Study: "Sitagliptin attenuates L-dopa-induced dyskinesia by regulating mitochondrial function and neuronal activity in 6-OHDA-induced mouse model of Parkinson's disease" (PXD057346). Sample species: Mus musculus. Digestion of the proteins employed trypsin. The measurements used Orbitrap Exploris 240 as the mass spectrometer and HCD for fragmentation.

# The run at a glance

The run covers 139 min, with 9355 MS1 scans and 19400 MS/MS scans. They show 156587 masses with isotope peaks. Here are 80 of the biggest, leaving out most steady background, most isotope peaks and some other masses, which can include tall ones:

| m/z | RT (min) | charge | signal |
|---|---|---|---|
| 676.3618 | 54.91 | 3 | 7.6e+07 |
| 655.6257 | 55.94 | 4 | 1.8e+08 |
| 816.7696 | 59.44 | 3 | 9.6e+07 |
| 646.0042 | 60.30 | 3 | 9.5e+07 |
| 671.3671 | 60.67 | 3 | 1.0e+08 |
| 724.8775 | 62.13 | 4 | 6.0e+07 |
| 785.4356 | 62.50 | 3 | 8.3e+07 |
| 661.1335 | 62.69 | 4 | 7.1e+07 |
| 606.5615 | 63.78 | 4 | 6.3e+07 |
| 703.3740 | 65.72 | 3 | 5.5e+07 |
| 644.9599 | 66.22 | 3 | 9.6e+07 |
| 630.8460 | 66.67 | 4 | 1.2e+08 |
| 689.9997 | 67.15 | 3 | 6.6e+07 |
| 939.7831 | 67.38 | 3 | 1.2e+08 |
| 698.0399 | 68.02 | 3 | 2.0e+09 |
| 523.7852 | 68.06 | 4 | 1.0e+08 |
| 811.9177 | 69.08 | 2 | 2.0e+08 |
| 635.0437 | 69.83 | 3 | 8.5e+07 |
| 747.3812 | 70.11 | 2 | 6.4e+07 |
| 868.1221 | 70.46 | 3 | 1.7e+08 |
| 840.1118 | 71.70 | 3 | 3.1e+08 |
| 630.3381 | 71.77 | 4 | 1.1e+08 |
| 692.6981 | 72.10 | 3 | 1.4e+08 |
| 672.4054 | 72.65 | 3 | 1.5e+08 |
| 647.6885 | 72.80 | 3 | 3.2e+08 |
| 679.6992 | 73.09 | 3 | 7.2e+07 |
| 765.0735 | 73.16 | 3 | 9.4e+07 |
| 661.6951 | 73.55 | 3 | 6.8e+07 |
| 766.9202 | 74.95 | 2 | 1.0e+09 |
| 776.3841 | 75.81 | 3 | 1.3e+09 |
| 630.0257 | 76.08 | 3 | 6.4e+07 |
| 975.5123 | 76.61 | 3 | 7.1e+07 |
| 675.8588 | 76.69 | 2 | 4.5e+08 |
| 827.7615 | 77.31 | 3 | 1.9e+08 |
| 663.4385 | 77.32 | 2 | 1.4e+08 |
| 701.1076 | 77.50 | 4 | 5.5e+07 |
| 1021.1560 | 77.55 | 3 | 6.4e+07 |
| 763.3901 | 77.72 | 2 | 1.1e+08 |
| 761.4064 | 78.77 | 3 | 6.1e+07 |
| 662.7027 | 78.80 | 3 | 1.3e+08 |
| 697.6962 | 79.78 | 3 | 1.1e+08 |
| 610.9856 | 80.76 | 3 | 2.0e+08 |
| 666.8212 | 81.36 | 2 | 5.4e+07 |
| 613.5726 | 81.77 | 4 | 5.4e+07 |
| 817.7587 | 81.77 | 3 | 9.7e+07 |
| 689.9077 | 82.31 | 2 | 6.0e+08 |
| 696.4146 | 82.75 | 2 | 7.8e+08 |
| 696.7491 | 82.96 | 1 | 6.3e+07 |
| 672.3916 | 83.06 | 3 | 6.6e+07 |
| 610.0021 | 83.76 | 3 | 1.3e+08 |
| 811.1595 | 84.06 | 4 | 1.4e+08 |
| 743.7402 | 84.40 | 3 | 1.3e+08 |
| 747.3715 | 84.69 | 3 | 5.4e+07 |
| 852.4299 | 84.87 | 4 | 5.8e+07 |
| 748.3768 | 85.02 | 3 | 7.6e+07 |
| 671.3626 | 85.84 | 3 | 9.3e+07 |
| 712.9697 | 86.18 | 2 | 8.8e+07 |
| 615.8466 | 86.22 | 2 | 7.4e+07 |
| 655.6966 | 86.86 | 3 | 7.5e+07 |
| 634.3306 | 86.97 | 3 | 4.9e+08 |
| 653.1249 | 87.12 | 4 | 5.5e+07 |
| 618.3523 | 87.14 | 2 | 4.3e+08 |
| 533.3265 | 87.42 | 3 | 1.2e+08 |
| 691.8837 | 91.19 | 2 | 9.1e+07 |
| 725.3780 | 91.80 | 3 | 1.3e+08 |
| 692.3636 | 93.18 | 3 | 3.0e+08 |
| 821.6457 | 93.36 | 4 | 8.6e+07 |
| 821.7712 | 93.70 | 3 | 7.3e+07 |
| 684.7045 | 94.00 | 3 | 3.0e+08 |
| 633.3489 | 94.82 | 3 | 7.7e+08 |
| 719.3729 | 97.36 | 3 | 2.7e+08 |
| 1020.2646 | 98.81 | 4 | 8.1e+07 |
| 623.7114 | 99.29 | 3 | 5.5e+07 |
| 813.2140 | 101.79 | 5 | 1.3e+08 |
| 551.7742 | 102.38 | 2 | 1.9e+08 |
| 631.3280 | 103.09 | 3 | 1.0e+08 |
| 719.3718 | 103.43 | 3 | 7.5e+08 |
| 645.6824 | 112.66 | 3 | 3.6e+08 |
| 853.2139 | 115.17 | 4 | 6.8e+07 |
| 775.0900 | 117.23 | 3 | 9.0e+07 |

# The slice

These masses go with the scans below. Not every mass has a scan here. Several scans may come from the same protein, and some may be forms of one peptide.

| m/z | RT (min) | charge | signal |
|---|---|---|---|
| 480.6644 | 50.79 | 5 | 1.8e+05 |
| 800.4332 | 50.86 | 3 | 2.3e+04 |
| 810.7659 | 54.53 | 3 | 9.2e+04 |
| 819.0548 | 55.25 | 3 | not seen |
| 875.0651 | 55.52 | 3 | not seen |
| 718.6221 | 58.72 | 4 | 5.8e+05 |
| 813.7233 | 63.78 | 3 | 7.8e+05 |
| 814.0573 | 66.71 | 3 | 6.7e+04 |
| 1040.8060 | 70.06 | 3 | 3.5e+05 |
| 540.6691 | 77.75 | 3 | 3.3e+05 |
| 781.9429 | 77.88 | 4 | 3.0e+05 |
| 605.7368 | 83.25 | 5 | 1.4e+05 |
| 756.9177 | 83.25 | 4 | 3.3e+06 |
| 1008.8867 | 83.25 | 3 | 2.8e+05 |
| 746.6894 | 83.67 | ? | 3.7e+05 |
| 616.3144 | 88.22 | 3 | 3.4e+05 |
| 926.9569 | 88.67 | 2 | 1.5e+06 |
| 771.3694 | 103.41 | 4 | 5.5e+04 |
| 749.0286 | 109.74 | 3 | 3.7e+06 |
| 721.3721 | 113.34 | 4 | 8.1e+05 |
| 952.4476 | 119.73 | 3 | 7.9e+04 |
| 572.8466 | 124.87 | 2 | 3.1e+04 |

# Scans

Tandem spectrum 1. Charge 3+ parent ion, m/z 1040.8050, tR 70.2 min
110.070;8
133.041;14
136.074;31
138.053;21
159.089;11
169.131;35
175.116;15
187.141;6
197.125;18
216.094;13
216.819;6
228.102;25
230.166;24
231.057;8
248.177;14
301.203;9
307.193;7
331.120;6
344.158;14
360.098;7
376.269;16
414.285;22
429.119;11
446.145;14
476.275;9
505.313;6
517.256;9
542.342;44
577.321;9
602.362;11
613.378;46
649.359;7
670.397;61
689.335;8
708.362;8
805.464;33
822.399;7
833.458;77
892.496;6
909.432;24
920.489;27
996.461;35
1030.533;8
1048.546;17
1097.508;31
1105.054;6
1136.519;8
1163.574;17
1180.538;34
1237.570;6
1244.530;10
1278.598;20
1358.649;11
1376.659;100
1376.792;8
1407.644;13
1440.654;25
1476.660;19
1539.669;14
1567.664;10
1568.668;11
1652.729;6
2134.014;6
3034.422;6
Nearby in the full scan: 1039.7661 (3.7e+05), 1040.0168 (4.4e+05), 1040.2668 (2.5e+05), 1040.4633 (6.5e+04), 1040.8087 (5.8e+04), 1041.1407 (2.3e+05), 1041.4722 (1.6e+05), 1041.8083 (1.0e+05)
Sequences that fit:
* (tmt)-AIQAGYSQDDEC(cam)IPVM(ox)TSSNMTSTIR (confidence 99%)
Source protein: Disks large-associated protein 2 (Dlgap2, Q8BJ42)
Peak identities:
imm C(cam)	133.041
imm Y	136.074
internal PV-CO	169.131
y(1)	175.116
internal PV	197.125
internal SQ	216.094
cleaved tag	230.166
internal DD	231.057
b(1)	301.203
internal SQD	331.120
internal PVM(ox)	344.158
internal DDE	360.098
b(2)	414.285
internal SQDD	446.145
y(4)	476.275
b(3)	542.342
y(5)	577.321
b(4)	613.378
b(5)	670.397
y(6)	708.362
a(6)	805.464
y(7)	822.399
b(6)	833.458
a(7)	892.496
y(8)	909.432
b(7)	920.489
y(9)	996.461
b(8)-H2O	1030.533
b(8)	1048.546
y(10)	1097.508
b(9)	1163.574
y(11)-CH4SO	1180.538
y(11)	1244.530
b(10)	1278.598
y(13)-CH4SO	1376.659
b(11)	1407.644
y(13)	1440.654
a(12)	1539.669
b(12)	1567.664
b(12) M+1	1568.668

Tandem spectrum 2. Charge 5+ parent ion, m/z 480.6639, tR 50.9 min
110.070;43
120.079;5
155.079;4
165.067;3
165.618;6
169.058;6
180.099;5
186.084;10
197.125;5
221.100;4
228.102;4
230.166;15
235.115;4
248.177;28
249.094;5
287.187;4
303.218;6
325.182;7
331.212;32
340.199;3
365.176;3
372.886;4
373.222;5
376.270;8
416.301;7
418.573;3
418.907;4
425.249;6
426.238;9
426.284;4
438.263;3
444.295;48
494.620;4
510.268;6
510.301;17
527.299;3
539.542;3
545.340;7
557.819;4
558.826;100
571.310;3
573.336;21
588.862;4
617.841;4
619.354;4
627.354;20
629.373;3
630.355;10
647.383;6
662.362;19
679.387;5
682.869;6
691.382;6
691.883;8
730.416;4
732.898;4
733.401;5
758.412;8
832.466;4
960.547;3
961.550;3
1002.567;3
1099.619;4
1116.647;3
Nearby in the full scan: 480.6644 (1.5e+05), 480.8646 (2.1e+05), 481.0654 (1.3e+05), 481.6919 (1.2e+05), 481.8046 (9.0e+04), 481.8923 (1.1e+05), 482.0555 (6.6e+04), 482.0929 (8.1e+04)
Sequences that fit:
* (tmt)-TLEGQLM(ox)QHPGLGIPRPGPR (confidence 99%)
Source protein: Unconventional myosin-XVIIIa (Myo18a, Q9JMH9)
Peak identities:
imm H	110.070
internal PG	155.079
internal GQ	186.084
cleaved tag	230.166
internal HP	235.115
a(1)	303.218
internal PGLG	325.182
b(1)	331.212
y(6)^2+	340.199
y(11)^3+	372.886
y(11)^3+ M+1	373.222
a(2)	416.301
y(12)^3+	418.573
y(12)^3+ M+1	418.907
y(8)^2+	425.249
y(4)	426.238
b(2)-H2O	426.284
internal PGLGI	438.263
b(2)	444.295
y(14)^3+	510.268
y(10)^2+	510.301
a(3)	545.340
y(11)^2+	558.826
b(3)	573.336
y(12)^2+	627.354
b(4)	630.355
y(6)-NH3	662.362
y(6)	679.387
y(13)-NH3^2+	682.869
y(13)^2+	691.382
y(13)^2+ M+1	691.883
a(5)	730.416
b(5)	758.412
y(8)-NH3	832.466
y(10)-NH3	1002.567
y(11)-NH3	1099.619
y(11)	1116.647

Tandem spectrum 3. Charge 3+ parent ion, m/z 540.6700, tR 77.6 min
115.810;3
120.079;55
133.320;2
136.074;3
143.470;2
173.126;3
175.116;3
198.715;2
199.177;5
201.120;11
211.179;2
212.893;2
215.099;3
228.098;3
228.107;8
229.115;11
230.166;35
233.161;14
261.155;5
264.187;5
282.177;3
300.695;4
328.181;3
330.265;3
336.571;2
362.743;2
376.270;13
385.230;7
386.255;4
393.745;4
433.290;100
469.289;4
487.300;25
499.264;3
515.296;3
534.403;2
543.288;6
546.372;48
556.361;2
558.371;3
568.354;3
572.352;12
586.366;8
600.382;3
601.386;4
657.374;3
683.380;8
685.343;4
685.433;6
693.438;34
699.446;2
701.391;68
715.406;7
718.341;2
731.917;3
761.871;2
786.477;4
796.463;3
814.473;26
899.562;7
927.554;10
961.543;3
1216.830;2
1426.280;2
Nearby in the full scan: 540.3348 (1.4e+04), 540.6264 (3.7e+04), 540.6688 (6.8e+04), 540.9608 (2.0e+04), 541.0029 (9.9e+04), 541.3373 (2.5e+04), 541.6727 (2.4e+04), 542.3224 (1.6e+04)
Sequences that fit: unknown

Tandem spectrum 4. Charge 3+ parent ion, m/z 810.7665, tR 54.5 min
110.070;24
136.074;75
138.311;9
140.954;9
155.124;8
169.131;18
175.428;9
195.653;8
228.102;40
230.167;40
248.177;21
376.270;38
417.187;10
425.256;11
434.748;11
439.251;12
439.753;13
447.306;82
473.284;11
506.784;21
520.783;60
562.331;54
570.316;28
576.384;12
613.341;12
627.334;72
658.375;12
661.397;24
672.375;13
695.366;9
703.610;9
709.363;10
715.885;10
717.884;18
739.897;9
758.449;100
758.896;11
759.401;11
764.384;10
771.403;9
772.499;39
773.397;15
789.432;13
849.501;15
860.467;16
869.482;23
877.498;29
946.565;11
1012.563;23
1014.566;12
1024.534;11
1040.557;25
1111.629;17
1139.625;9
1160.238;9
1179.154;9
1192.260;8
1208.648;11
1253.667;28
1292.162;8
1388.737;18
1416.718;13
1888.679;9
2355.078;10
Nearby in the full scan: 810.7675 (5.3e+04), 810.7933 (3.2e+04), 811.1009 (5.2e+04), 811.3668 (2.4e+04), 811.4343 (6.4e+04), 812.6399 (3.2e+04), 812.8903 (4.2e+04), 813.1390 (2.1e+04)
Sequences that fit:
* (tmt)-RSLGYAYVNYQQPVDAK(tmt) (confidence 99%)
Source protein: Poly(A) binding protein, cytoplasmic 1-like 2A (Pabpc1l2a, A0ABA7IW68)
Peak identities:
imm Y	136.074
cleaved tag	230.167
y(1)	376.270
y(6)-H2O^2+	434.748
b(6)^2+	439.251
b(6)^2+ M+1	439.753
y(2)	447.306
b(7)^2+	520.783
y(3)	562.331
b(8)^2+	570.316
b(9)^2+	627.334
y(4)	661.397
y(5)	758.449
b(11)-NH3^2+	764.384
b(5)-NH3	789.432
a(6)	849.501
b(6)-NH3	860.467
y(6)-NH3	869.482
b(6)	877.498
a(7)	1012.563
y(7)	1014.566
b(7)	1040.557
a(8)	1111.629
b(8)	1139.625
b(9)	1253.667
a(10)	1388.737
b(10)	1416.718

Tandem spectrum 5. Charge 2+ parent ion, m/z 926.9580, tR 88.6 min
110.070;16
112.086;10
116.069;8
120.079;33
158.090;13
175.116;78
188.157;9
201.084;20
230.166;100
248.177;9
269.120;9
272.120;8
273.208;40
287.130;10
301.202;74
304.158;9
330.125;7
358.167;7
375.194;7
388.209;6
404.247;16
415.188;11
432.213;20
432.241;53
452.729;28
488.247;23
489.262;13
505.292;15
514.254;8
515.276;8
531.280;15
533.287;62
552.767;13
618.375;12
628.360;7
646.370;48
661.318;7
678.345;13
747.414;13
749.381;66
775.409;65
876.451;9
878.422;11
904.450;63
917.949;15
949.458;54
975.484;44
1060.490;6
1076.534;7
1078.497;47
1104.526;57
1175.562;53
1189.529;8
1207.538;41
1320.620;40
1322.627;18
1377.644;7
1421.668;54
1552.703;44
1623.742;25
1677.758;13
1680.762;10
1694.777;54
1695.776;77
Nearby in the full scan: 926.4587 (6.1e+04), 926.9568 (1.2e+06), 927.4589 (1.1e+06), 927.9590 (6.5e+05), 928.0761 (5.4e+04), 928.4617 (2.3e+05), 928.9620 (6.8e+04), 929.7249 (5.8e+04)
Sequences that fit:
* (tmt)-AMTLEEAEAFVGAER (confidence 99%)
Source protein: Plexin-B2 (Plxnb2, B2RXS4)
Peak identities:
imm R-NH3	112.086
imm F	120.079
y(1)-NH3	158.090
y(1)	175.116
internal EA	201.084
cleaved tag	230.166
internal AEA	272.120
a(1)	273.208
y(2)-NH3	287.130
b(1)	301.202
y(2)	304.158
internal EEA	330.125
y(3)-NH3	358.167
y(3)	375.194
a(2)	404.247
y(4)-NH3	415.188
y(4)	432.213
b(2)	432.241
a(3)	505.292
y(5)-NH3	514.254
b(3)-H2O	515.276
y(5)	531.280
b(3)	533.287
a(4)	618.375
b(4)-H2O	628.360
b(4)	646.370
y(6)-NH3	661.318
y(6)	678.345
a(5)	747.414
y(7)	749.381
b(5)	775.409
a(6)	876.451
y(8)	878.422
b(6)	904.450
prec-H2O^2+	917.949
y(9)	949.458
b(7)	975.484
y(10)-H2O	1060.490
a(8)	1076.534
y(10)	1078.497
b(8)	1104.526
b(9)	1175.562
y(11)-H2O	1189.529
y(11)	1207.538
y(12)	1320.620
b(10)	1322.627
y(13)	1421.668
y(14)	1552.703

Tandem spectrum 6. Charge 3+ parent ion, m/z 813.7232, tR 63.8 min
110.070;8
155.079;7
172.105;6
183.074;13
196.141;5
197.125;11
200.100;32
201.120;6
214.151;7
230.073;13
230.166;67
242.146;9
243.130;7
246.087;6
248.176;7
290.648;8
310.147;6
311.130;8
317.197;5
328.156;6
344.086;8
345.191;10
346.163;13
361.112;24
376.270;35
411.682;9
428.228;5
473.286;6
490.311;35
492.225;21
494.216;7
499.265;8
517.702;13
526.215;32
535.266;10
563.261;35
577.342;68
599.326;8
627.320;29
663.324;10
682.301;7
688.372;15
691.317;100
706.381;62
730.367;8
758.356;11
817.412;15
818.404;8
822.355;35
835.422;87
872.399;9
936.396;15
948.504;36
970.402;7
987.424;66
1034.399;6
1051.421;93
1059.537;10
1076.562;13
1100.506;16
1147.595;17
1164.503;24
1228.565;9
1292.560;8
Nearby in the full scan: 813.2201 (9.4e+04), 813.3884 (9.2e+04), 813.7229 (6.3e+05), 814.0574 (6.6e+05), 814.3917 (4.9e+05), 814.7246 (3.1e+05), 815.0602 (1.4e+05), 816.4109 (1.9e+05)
Sequences that fit:
* (tmt)-DM(ox)AQMNDLQAQIEESNK(tmt) (confidence 99%)
Source protein: Unconventional myosin-XVIIIa (Myo18a, Q9JMH9)
Peak identities:
internal AQ-CO	172.105
internal AQ	200.100
internal LQ-CO	214.151
internal ND	230.073
cleaved tag	230.166
internal LQ	242.146
internal IE	243.130
internal MN	246.087
a(1)	317.197
internal QAQ	328.156
b(1)	345.191
internal MND	361.112
y(1)	376.270
b(2)-CH4SO	428.228
y(2)-NH3	473.286
y(2)	490.311
b(2)	492.225
b(3)-CH4SO	499.265
a(3)	535.266
b(3)	563.261
y(3)	577.342
b(4)-CH4SO	627.320
a(4)	663.324
y(4)-H2O	688.372
b(4)	691.317
y(4)	706.381
b(5)-CH4SO	758.356
y(5)-H2O	817.412
y(5)-NH3	818.404
b(5)	822.355
y(5)	835.422
b(6)-CH4SO	872.399
b(6)	936.396
y(6)	948.504
b(7)-CH4SO	987.424
b(7)-NH3	1034.399
b(7)	1051.421
y(7)-NH3	1059.537
y(7)	1076.562
b(8)-CH4SO	1100.506
y(8)	1147.595
b(8)	1164.503
b(9)-CH4SO	1228.565
b(9)	1292.560

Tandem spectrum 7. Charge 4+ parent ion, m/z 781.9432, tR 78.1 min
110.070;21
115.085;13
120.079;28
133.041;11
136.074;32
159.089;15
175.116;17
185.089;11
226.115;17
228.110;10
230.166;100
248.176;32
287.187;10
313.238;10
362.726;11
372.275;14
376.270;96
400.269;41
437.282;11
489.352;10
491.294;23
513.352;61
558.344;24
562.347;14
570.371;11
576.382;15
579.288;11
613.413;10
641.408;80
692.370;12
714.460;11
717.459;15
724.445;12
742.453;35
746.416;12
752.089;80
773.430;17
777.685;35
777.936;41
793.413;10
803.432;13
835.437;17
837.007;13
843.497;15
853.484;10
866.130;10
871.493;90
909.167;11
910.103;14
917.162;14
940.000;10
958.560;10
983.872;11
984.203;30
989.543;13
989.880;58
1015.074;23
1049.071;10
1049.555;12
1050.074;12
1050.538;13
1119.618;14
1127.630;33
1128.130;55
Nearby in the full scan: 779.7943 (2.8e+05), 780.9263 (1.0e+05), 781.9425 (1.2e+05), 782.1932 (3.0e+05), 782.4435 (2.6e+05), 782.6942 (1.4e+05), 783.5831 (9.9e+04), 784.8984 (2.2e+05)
Sequences that fit:
* (tmt)-GLLQTEPQNNQAK(tmt)ELERLIDK(tmt) (confidence 99%)
Source protein: Mitochondrial fission 1 protein (Fis1, Q9CQ92)
Peak identities:
internal PQ	226.115
cleaved tag	230.166
b(1)	287.187
a(2)	372.275
y(1)	376.270
b(2)	400.269
y(5)^2+	437.282
y(2)	491.294
b(3)	513.352
y(7)^2+	558.344
a(4)	613.413
b(4)	641.408
a(5)	714.460
y(4)	717.459
b(5)-H2O	724.445
b(5)	742.453
y(15)^3+	752.089
prec-NH3^4+	777.685
prec-NH3^4+ M+1	777.936
b(17)^3+	803.432
y(10)^2+	837.007
a(6)	843.497
b(6)-H2O	853.484
b(6)	871.493
y(19)^3+	909.167
b(20)^3+	917.162
y(13)^2+	1015.074
y(15)^2+	1127.630
y(15)^2+ M+1	1128.130

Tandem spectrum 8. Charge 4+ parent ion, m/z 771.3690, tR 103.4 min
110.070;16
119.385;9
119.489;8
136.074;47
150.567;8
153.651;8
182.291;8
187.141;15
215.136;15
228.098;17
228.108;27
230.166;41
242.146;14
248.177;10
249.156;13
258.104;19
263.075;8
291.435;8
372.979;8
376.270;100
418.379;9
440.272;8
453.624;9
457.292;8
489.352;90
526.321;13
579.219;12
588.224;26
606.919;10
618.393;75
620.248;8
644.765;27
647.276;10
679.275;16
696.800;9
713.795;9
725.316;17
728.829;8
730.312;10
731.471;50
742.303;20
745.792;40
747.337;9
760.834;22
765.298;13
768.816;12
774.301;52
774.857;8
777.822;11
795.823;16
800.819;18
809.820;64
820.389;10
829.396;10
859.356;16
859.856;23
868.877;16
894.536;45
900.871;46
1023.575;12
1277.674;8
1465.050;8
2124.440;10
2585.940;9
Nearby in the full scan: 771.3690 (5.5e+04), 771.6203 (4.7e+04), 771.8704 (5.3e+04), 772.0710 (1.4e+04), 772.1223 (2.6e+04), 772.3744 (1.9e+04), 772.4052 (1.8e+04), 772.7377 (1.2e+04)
Sequences that fit:
* (tmt)-ARSM(ox)DS(ph)SDLSDGAVTLQEYLELK(tmt) (confidence 35%)
* (tmt)-ARSM(ox)DSS(ph)DLSDGAVTLQEYLELK(tmt) (confidence 30%)
* (tmt)-ARS(ph)M(ox)DSSDLSDGAVTLQEYLELK(tmt) (confidence 30%)
Positional isomers that this scan does not fully resolve.
Source protein: ARF GTPase-activating protein GIT1 (Git1, Q68FF6)
Peak identities (best match):
imm Y	136.074
internal TL-CO	187.141
internal TL	215.136
cleaved tag	230.166
internal LQ	242.146
internal QE	258.104
y(1)	376.270
b(2)-NH3	440.272
y(2)	489.352
b(3)-H2O	526.321
b(8)-H2O^2+	579.219
b(8)^2+	588.224
y(3)	618.393
b(9)^2+	644.765
b(10)-H2O^2+	679.275
b(11)-H3PO4^2+	696.800
b(12)-H3PO4^2+	725.316
y(4)	731.471
b(11)^2+	745.792
b(13)-H3PO4^2+	760.834
b(12)-H2O^2+	765.298
b(12)^2+	774.301
b(13)-H2O^2+	800.819
b(13)^2+	809.820
b(14)^2+	859.356
b(14)^2+ M+1	859.856
y(5)	894.536
b(15)-H2O^2+	900.871
y(6)	1023.575

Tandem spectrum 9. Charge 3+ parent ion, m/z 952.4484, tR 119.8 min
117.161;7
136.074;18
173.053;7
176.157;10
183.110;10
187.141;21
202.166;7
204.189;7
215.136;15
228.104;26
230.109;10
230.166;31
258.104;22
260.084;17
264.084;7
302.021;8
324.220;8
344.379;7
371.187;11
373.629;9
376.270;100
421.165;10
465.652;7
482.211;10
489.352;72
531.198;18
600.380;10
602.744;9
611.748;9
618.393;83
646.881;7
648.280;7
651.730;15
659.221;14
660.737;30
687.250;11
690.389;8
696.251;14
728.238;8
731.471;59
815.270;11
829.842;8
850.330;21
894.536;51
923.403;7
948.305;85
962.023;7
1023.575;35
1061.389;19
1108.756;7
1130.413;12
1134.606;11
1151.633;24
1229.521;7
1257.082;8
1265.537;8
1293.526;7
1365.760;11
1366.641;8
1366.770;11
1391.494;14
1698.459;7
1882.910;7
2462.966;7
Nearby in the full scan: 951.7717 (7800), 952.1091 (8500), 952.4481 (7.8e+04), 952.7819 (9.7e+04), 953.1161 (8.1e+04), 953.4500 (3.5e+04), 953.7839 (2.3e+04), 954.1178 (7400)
Sequences that fit:
* (tmt)-S(ph)M(ox)DSSDLSDGAVTLQEYLELK(tmt) (confidence 98%)
Source protein: ARF GTPase-activating protein GIT1 (Git1, Q68FF6)
Peak identities:
imm Y	136.074
internal DG	173.053
internal TL-CO	187.141
internal TL	215.136
internal QE-CO	230.109
cleaved tag	230.166
internal QE	258.104
internal SDG	260.084
internal LQE	371.187
y(1)	376.270
internal QEY	421.165
y(2)	489.352
y(3)-H2O	600.380
y(3)	618.393
b(4)-H3PO4	648.280
b(3)	659.221
b(4)-H2O	728.238
y(4)	731.471
b(5)-H2O	815.270
b(6)-H3PO4	850.330
y(5)	894.536
b(6)	948.305
y(6)	1023.575
b(7)	1061.389
b(8)-H2O	1130.413
y(7)-NH3	1134.606
y(7)	1151.633
b(11)-H3PO4	1293.526
y(9)	1365.760
y(9) M+1	1366.770
b(11)	1391.494

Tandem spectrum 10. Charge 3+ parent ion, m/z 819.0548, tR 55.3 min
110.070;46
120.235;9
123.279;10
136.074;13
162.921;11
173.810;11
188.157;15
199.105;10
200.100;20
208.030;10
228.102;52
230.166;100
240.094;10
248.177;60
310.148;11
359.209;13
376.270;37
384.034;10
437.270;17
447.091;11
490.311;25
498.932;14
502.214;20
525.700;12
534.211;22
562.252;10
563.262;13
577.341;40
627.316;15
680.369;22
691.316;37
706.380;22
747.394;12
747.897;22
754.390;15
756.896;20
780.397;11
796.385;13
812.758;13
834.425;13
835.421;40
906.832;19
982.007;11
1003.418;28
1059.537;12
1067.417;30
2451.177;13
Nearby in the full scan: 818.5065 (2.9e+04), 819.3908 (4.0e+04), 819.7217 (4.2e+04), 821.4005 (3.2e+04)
Against scan 6, this peptide measures about 15.99 Da heavier. The peaks in common include that scan's b(3), b(4), y(1), y(2), y(3), y(4) and y(5). Moved by the same mass: scan 6's b(7) to 1067.417.
Sequences that fit:
* (tmt)-DM(ox)AQM(ox)NDLQAQIEESNK(tmt) (confidence 99%)
Source protein: Unconventional myosin-XVIIIa (Myo18a, Q9JMH9)
Peak identities:
cleaved tag	230.166
y(1)	376.270
y(2)	490.311
b(3)	563.262
y(3)	577.341
b(4)-CH4SO	627.316
b(4)	691.316
y(4)	706.380
y(5)	835.421
b(7)-CH4SO	1003.418
y(7)-NH3	1059.537
b(7)	1067.417

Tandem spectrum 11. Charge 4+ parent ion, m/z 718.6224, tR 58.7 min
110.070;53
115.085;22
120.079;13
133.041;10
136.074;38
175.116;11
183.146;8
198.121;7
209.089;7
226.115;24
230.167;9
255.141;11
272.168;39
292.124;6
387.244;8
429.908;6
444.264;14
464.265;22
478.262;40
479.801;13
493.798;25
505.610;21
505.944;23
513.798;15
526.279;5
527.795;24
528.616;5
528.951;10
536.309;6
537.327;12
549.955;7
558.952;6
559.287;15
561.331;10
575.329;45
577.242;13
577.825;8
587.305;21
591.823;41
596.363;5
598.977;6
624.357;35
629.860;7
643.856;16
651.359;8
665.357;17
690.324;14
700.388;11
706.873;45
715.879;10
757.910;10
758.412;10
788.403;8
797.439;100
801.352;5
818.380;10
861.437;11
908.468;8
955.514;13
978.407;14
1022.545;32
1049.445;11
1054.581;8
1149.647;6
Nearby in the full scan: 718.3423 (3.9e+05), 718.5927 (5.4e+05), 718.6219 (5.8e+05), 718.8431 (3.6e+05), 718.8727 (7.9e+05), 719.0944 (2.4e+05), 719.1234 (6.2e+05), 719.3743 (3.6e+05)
Sequences that fit:
* (tmt)-LGHSPPHVQFTYQQPQPLSVEPR (confidence 99%)
Source protein: Plexin-B2 (Plxnb2, B2RXS4)
Peak identities:
imm H	110.070
imm F	120.079
imm Y	136.074
y(1)	175.116
internal QP-CO	198.121
internal QP	226.115
cleaved tag	230.167
y(2)-NH3	255.141
y(2)	272.168
internal YQ	292.124
b(7)^2+	478.262
internal PLSVE	526.279
b(8)^2+	527.795
b(3)	537.327
internal PPHVQ	559.287
y(5)	587.305
b(9)^2+	591.823
a(4)	596.363
b(4)	624.357
b(10)^2+	665.357
y(6)	700.388
b(11)-H2O^2+	706.873
b(11)^2+	715.879
b(12)-H2O^2+	788.403
y(7)	797.439
b(13)^2+	861.437
y(8)-NH3	908.468
b(7)	955.514
y(9)	1022.545
b(8)	1054.581
Apparently also in the isolation window: (tmt)-AK(tmt)DNVYHLDC(cam)FAC(cam)QLC(cam)NQR/4 at m/z 718.34, with y(4) 577.242, y(5) 690.324, y(6) 818.380, y(7) 978.407, y(8) 1049.445, b(6) 1149.647

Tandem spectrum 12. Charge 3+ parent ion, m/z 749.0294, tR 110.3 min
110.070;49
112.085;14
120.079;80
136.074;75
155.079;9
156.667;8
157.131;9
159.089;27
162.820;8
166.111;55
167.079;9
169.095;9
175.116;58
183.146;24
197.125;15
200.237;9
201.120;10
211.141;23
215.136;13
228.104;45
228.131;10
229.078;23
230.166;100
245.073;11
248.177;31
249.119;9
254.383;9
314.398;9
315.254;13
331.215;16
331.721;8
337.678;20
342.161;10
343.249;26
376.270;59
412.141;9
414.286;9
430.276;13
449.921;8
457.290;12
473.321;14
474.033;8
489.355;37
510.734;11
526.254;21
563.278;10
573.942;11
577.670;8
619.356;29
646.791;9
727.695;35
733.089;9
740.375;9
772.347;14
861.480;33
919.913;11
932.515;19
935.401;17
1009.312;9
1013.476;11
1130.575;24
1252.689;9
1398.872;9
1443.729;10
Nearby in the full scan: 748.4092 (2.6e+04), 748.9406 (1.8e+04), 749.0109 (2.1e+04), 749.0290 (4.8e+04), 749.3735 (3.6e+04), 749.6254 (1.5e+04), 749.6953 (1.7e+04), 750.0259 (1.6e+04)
Sequences that fit:
* (tmt)-LFEELAM(ox)DVYDEVDRR (confidence 99%)
Source protein: ARF GTPase-activating protein GIT1 (Git1, Q68FF6) (or a close relative)
Peak identities:
imm R-NH3	112.085
imm F	120.079
imm Y	136.074
y(2)^2+	166.111
y(1)	175.116
cleaved tag	230.166
a(1)	315.254
y(2)	331.215
y(5)^2+	337.678
b(1)	343.249
y(8)^2+	526.254
b(3)	619.356
prec-CH4SO^3+	727.695
y(6)-NH3	772.347
b(5)	861.480
b(6)	932.515
y(7)-NH3	935.401
b(8)-CH4SO	1130.575

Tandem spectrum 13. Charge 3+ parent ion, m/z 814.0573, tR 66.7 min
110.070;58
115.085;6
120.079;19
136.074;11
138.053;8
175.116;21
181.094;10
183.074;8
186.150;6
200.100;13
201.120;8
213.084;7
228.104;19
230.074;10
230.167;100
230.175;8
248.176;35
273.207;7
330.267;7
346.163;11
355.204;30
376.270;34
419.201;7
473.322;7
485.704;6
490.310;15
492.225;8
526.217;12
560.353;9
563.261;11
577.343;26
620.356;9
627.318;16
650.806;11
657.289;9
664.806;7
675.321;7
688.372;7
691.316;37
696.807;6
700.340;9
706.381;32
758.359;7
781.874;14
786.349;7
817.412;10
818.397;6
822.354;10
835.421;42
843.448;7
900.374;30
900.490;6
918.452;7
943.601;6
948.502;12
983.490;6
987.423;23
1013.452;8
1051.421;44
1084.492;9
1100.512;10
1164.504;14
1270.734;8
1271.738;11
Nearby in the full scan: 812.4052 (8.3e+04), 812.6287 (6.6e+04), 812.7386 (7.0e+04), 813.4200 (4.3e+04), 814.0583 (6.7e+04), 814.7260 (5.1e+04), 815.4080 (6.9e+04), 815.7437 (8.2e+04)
Sequences that fit:
* (tmt)-DM(ox)AQMNDLQAQIEESNK(tmt) isolated at M+1 (confidence 98%)
Source protein: Unconventional myosin-XVIIIa (Myo18a, Q9JMH9)
Peak identities:
cleaved tag	230.167
y(1)	376.270
y(2)	490.310
b(2)	492.225
b(3)	563.261
y(3)	577.343
b(4)-CH4SO	627.318
y(4)-H2O	688.372
b(4)	691.316
y(4)	706.381
b(5)-CH4SO	758.359
y(5)-H2O	817.412
y(5)-NH3	818.397
b(5)	822.354
y(5)	835.421
y(6)	948.502
b(7)-CH4SO	987.423
b(7)	1051.421
b(8)-CH4SO	1100.512
b(8)	1164.504

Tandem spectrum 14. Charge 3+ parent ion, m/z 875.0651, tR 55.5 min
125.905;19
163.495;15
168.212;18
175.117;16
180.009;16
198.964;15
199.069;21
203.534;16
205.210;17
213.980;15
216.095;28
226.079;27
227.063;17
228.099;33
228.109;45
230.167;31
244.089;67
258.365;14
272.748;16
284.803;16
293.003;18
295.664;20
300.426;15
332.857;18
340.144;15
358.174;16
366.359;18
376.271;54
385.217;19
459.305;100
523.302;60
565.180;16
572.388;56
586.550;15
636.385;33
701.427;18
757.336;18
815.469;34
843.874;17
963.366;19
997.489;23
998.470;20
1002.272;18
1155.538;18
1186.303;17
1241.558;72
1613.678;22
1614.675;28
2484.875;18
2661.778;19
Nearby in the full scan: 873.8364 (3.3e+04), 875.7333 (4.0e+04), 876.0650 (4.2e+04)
Sequences that fit:
* NEIQNRLEEDQEDMNELM(ox)K(tmt) (confidence 90%)
Source protein: Unconventional myosin-XVIIIa (Myo18a, Q9JMH9)
Peak identities:
a(2)	216.095
b(2)-H2O	226.079
b(2)-NH3	227.063
cleaved tag	230.167
b(2)	244.089
b(3)-NH3	340.144
y(1)	376.271
y(2)-CH4SO	459.305
y(2)	523.302
y(3)-CH4SO	572.388
y(3)	636.385
y(4)-CH4SO	701.427
y(5)-CH4SO	815.469
b(8)	997.489
b(10)	1241.558
b(13)	1613.678
b(13) M+1	1614.675

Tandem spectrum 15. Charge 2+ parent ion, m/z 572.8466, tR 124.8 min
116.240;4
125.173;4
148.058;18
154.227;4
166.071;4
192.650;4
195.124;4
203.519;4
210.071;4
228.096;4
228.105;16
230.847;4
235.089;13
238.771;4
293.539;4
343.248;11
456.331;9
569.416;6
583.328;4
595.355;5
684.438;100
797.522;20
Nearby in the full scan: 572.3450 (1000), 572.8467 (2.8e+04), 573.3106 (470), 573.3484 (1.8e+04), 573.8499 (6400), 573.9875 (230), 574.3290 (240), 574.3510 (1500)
Sequences that fit:
* (tmt)-IILDLISE (confidence 50%)
* (tmt)-LIIDILSE (confidence 50%)
I/L variants: identical fragment masses.
Source protein: ARF GTPase-activating protein GIT1 (Git1, Q68FF6) (or a close relative)
Peak identities (best match):
y(1)	148.058
y(2)	235.089
b(1)	343.248
b(2)	456.331
b(3)	569.416
b(4)	684.438
b(5)	797.522

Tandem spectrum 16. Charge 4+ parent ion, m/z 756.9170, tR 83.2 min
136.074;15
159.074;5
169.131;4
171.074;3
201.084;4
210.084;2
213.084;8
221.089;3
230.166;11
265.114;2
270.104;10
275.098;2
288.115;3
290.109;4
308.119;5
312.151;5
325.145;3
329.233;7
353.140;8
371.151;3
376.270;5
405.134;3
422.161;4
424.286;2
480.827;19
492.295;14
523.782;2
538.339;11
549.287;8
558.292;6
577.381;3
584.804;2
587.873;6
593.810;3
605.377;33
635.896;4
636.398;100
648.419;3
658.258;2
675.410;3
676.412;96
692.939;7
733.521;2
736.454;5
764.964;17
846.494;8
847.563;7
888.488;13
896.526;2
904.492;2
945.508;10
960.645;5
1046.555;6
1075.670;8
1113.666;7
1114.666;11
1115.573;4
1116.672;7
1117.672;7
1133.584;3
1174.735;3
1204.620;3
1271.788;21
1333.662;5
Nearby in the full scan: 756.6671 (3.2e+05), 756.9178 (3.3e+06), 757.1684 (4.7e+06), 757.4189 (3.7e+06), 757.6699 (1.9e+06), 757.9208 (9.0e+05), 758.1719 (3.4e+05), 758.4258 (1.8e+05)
Sequences that fit:
* (tmt)-VYLAPDGTSAEYGSIPVDINK(tmt)K(tmt) (confidence 99%)
Source protein: Plexin-B2 (Plxnb2, B2RXS4)
Peak identities:
imm Y	136.074
internal GT	159.074
internal AE	201.084
internal PD	213.084
internal YG	221.089
cleaved tag	230.166
internal PDG	270.104
internal SAE	288.115
internal YGS-H2O	290.109
internal YGS	308.119
internal PVD	312.151
b(1)	329.233
internal PDGT	371.151
y(1)	376.270
y(3)^2+	424.286
y(4)^2+	480.827
b(2)	492.295
y(5)^2+	538.339
a(3)	577.381
y(6)^2+	587.873
b(3)	605.377
y(7)^2+	636.398
a(4)	648.419
b(4)	676.412
y(8)^2+	692.939
y(2)	733.521
y(9)^2+	736.454
y(10)^2+	764.964
y(11)^2+	846.494
y(3)	847.563
b(6)	888.488
internal PVDINK(tmt)	896.526
b(7)	945.508
y(4)	960.645
b(8)	1046.555
y(5)	1075.670
b(9)-H2O	1115.573
b(9)	1133.584
y(6)	1174.735
b(10)	1204.620
y(7)	1271.788
b(11)	1333.662

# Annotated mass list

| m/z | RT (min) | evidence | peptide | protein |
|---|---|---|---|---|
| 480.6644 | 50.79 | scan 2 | (tmt)-TLEGQLM(ox)QHPGLGIPRPGPR | Myo18a |
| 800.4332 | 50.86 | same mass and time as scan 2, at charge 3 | (tmt)-TLEGQLM(ox)QHPGLGIPRPGPR | Myo18a |
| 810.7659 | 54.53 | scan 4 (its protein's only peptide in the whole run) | (tmt)-RSLGYAYVNYQQPVDAK(tmt) | Pabpc1l2a (rests on one peptide) |
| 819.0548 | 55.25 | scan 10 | (tmt)-DM(ox)AQM(ox)NDLQAQIEESNK(tmt) | Myo18a |
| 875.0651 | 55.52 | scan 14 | NEIQNRLEEDQEDMNELM(ox)K(tmt) | Myo18a |
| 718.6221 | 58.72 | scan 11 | (tmt)-LGHSPPHVQFTYQQPQPLSVEPR | Plxnb2 |
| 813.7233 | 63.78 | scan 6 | (tmt)-DM(ox)AQMNDLQAQIEESNK(tmt) | Myo18a |
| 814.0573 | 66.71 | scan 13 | (tmt)-DM(ox)AQMNDLQAQIEESNK(tmt) isolated at M+1 | Myo18a |
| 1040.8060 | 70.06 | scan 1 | (tmt)-AIQAGYSQDDEC(cam)IPVM(ox)TSSNMTSTIR | Dlgap2 |
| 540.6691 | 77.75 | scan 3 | not assigned | - |
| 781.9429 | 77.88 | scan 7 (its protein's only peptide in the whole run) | (tmt)-GLLQTEPQNNQAK(tmt)ELERLIDK(tmt) | Fis1 (rests on one peptide) |
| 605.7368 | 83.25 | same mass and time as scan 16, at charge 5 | (tmt)-VYLAPDGTSAEYGSIPVDINK(tmt)K(tmt) | Plxnb2 |
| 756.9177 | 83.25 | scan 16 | (tmt)-VYLAPDGTSAEYGSIPVDINK(tmt)K(tmt) | Plxnb2 |
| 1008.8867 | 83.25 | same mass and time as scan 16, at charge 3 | (tmt)-VYLAPDGTSAEYGSIPVDINK(tmt)K(tmt) | Plxnb2 |
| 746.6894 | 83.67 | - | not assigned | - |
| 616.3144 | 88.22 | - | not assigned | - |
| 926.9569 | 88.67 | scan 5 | (tmt)-AMTLEEAEAFVGAER | Plxnb2 |
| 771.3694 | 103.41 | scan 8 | (tmt)-ARSM(ox)DS(ph)SDLSDGAVTLQEYLELK(tmt) (site uncertain) | Git1 |
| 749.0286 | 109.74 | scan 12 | (tmt)-LFEELAM(ox)DVYDEVDRR | Git1 (or a close relative) |
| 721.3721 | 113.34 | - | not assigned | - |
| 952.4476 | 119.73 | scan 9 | (tmt)-S(ph)M(ox)DSSDLSDGAVTLQEYLELK(tmt) | Git1 |
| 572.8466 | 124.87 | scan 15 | (tmt)-IILDLISE (I or L uncertain) | Git1 (or a close relative) |

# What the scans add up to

- Scans 2, 6, 10, 13 and 14: 3 peptides of Unconventional myosin-XVIIIa (Myo18a, Q9JMH9). These scans cover residues 171-190, 1738-1756 and 1768-1784 of its 2050 residues.
- Scans 5, 11 and 16: 3 peptides of Plexin-B2 (Plxnb2, B2RXS4). These scans cover residues 420-441, 884-906 and 1126-1140 of its 1842 residues.
- Scans 8, 9, 12 and 15: 4 peptides of ARF GTPase-activating protein GIT1 (Git1, Q68FF6). These scans cover residues 284-299, 352-359 and 417-439 of its 770 residues. 2 of the peptides could also come from a close relative.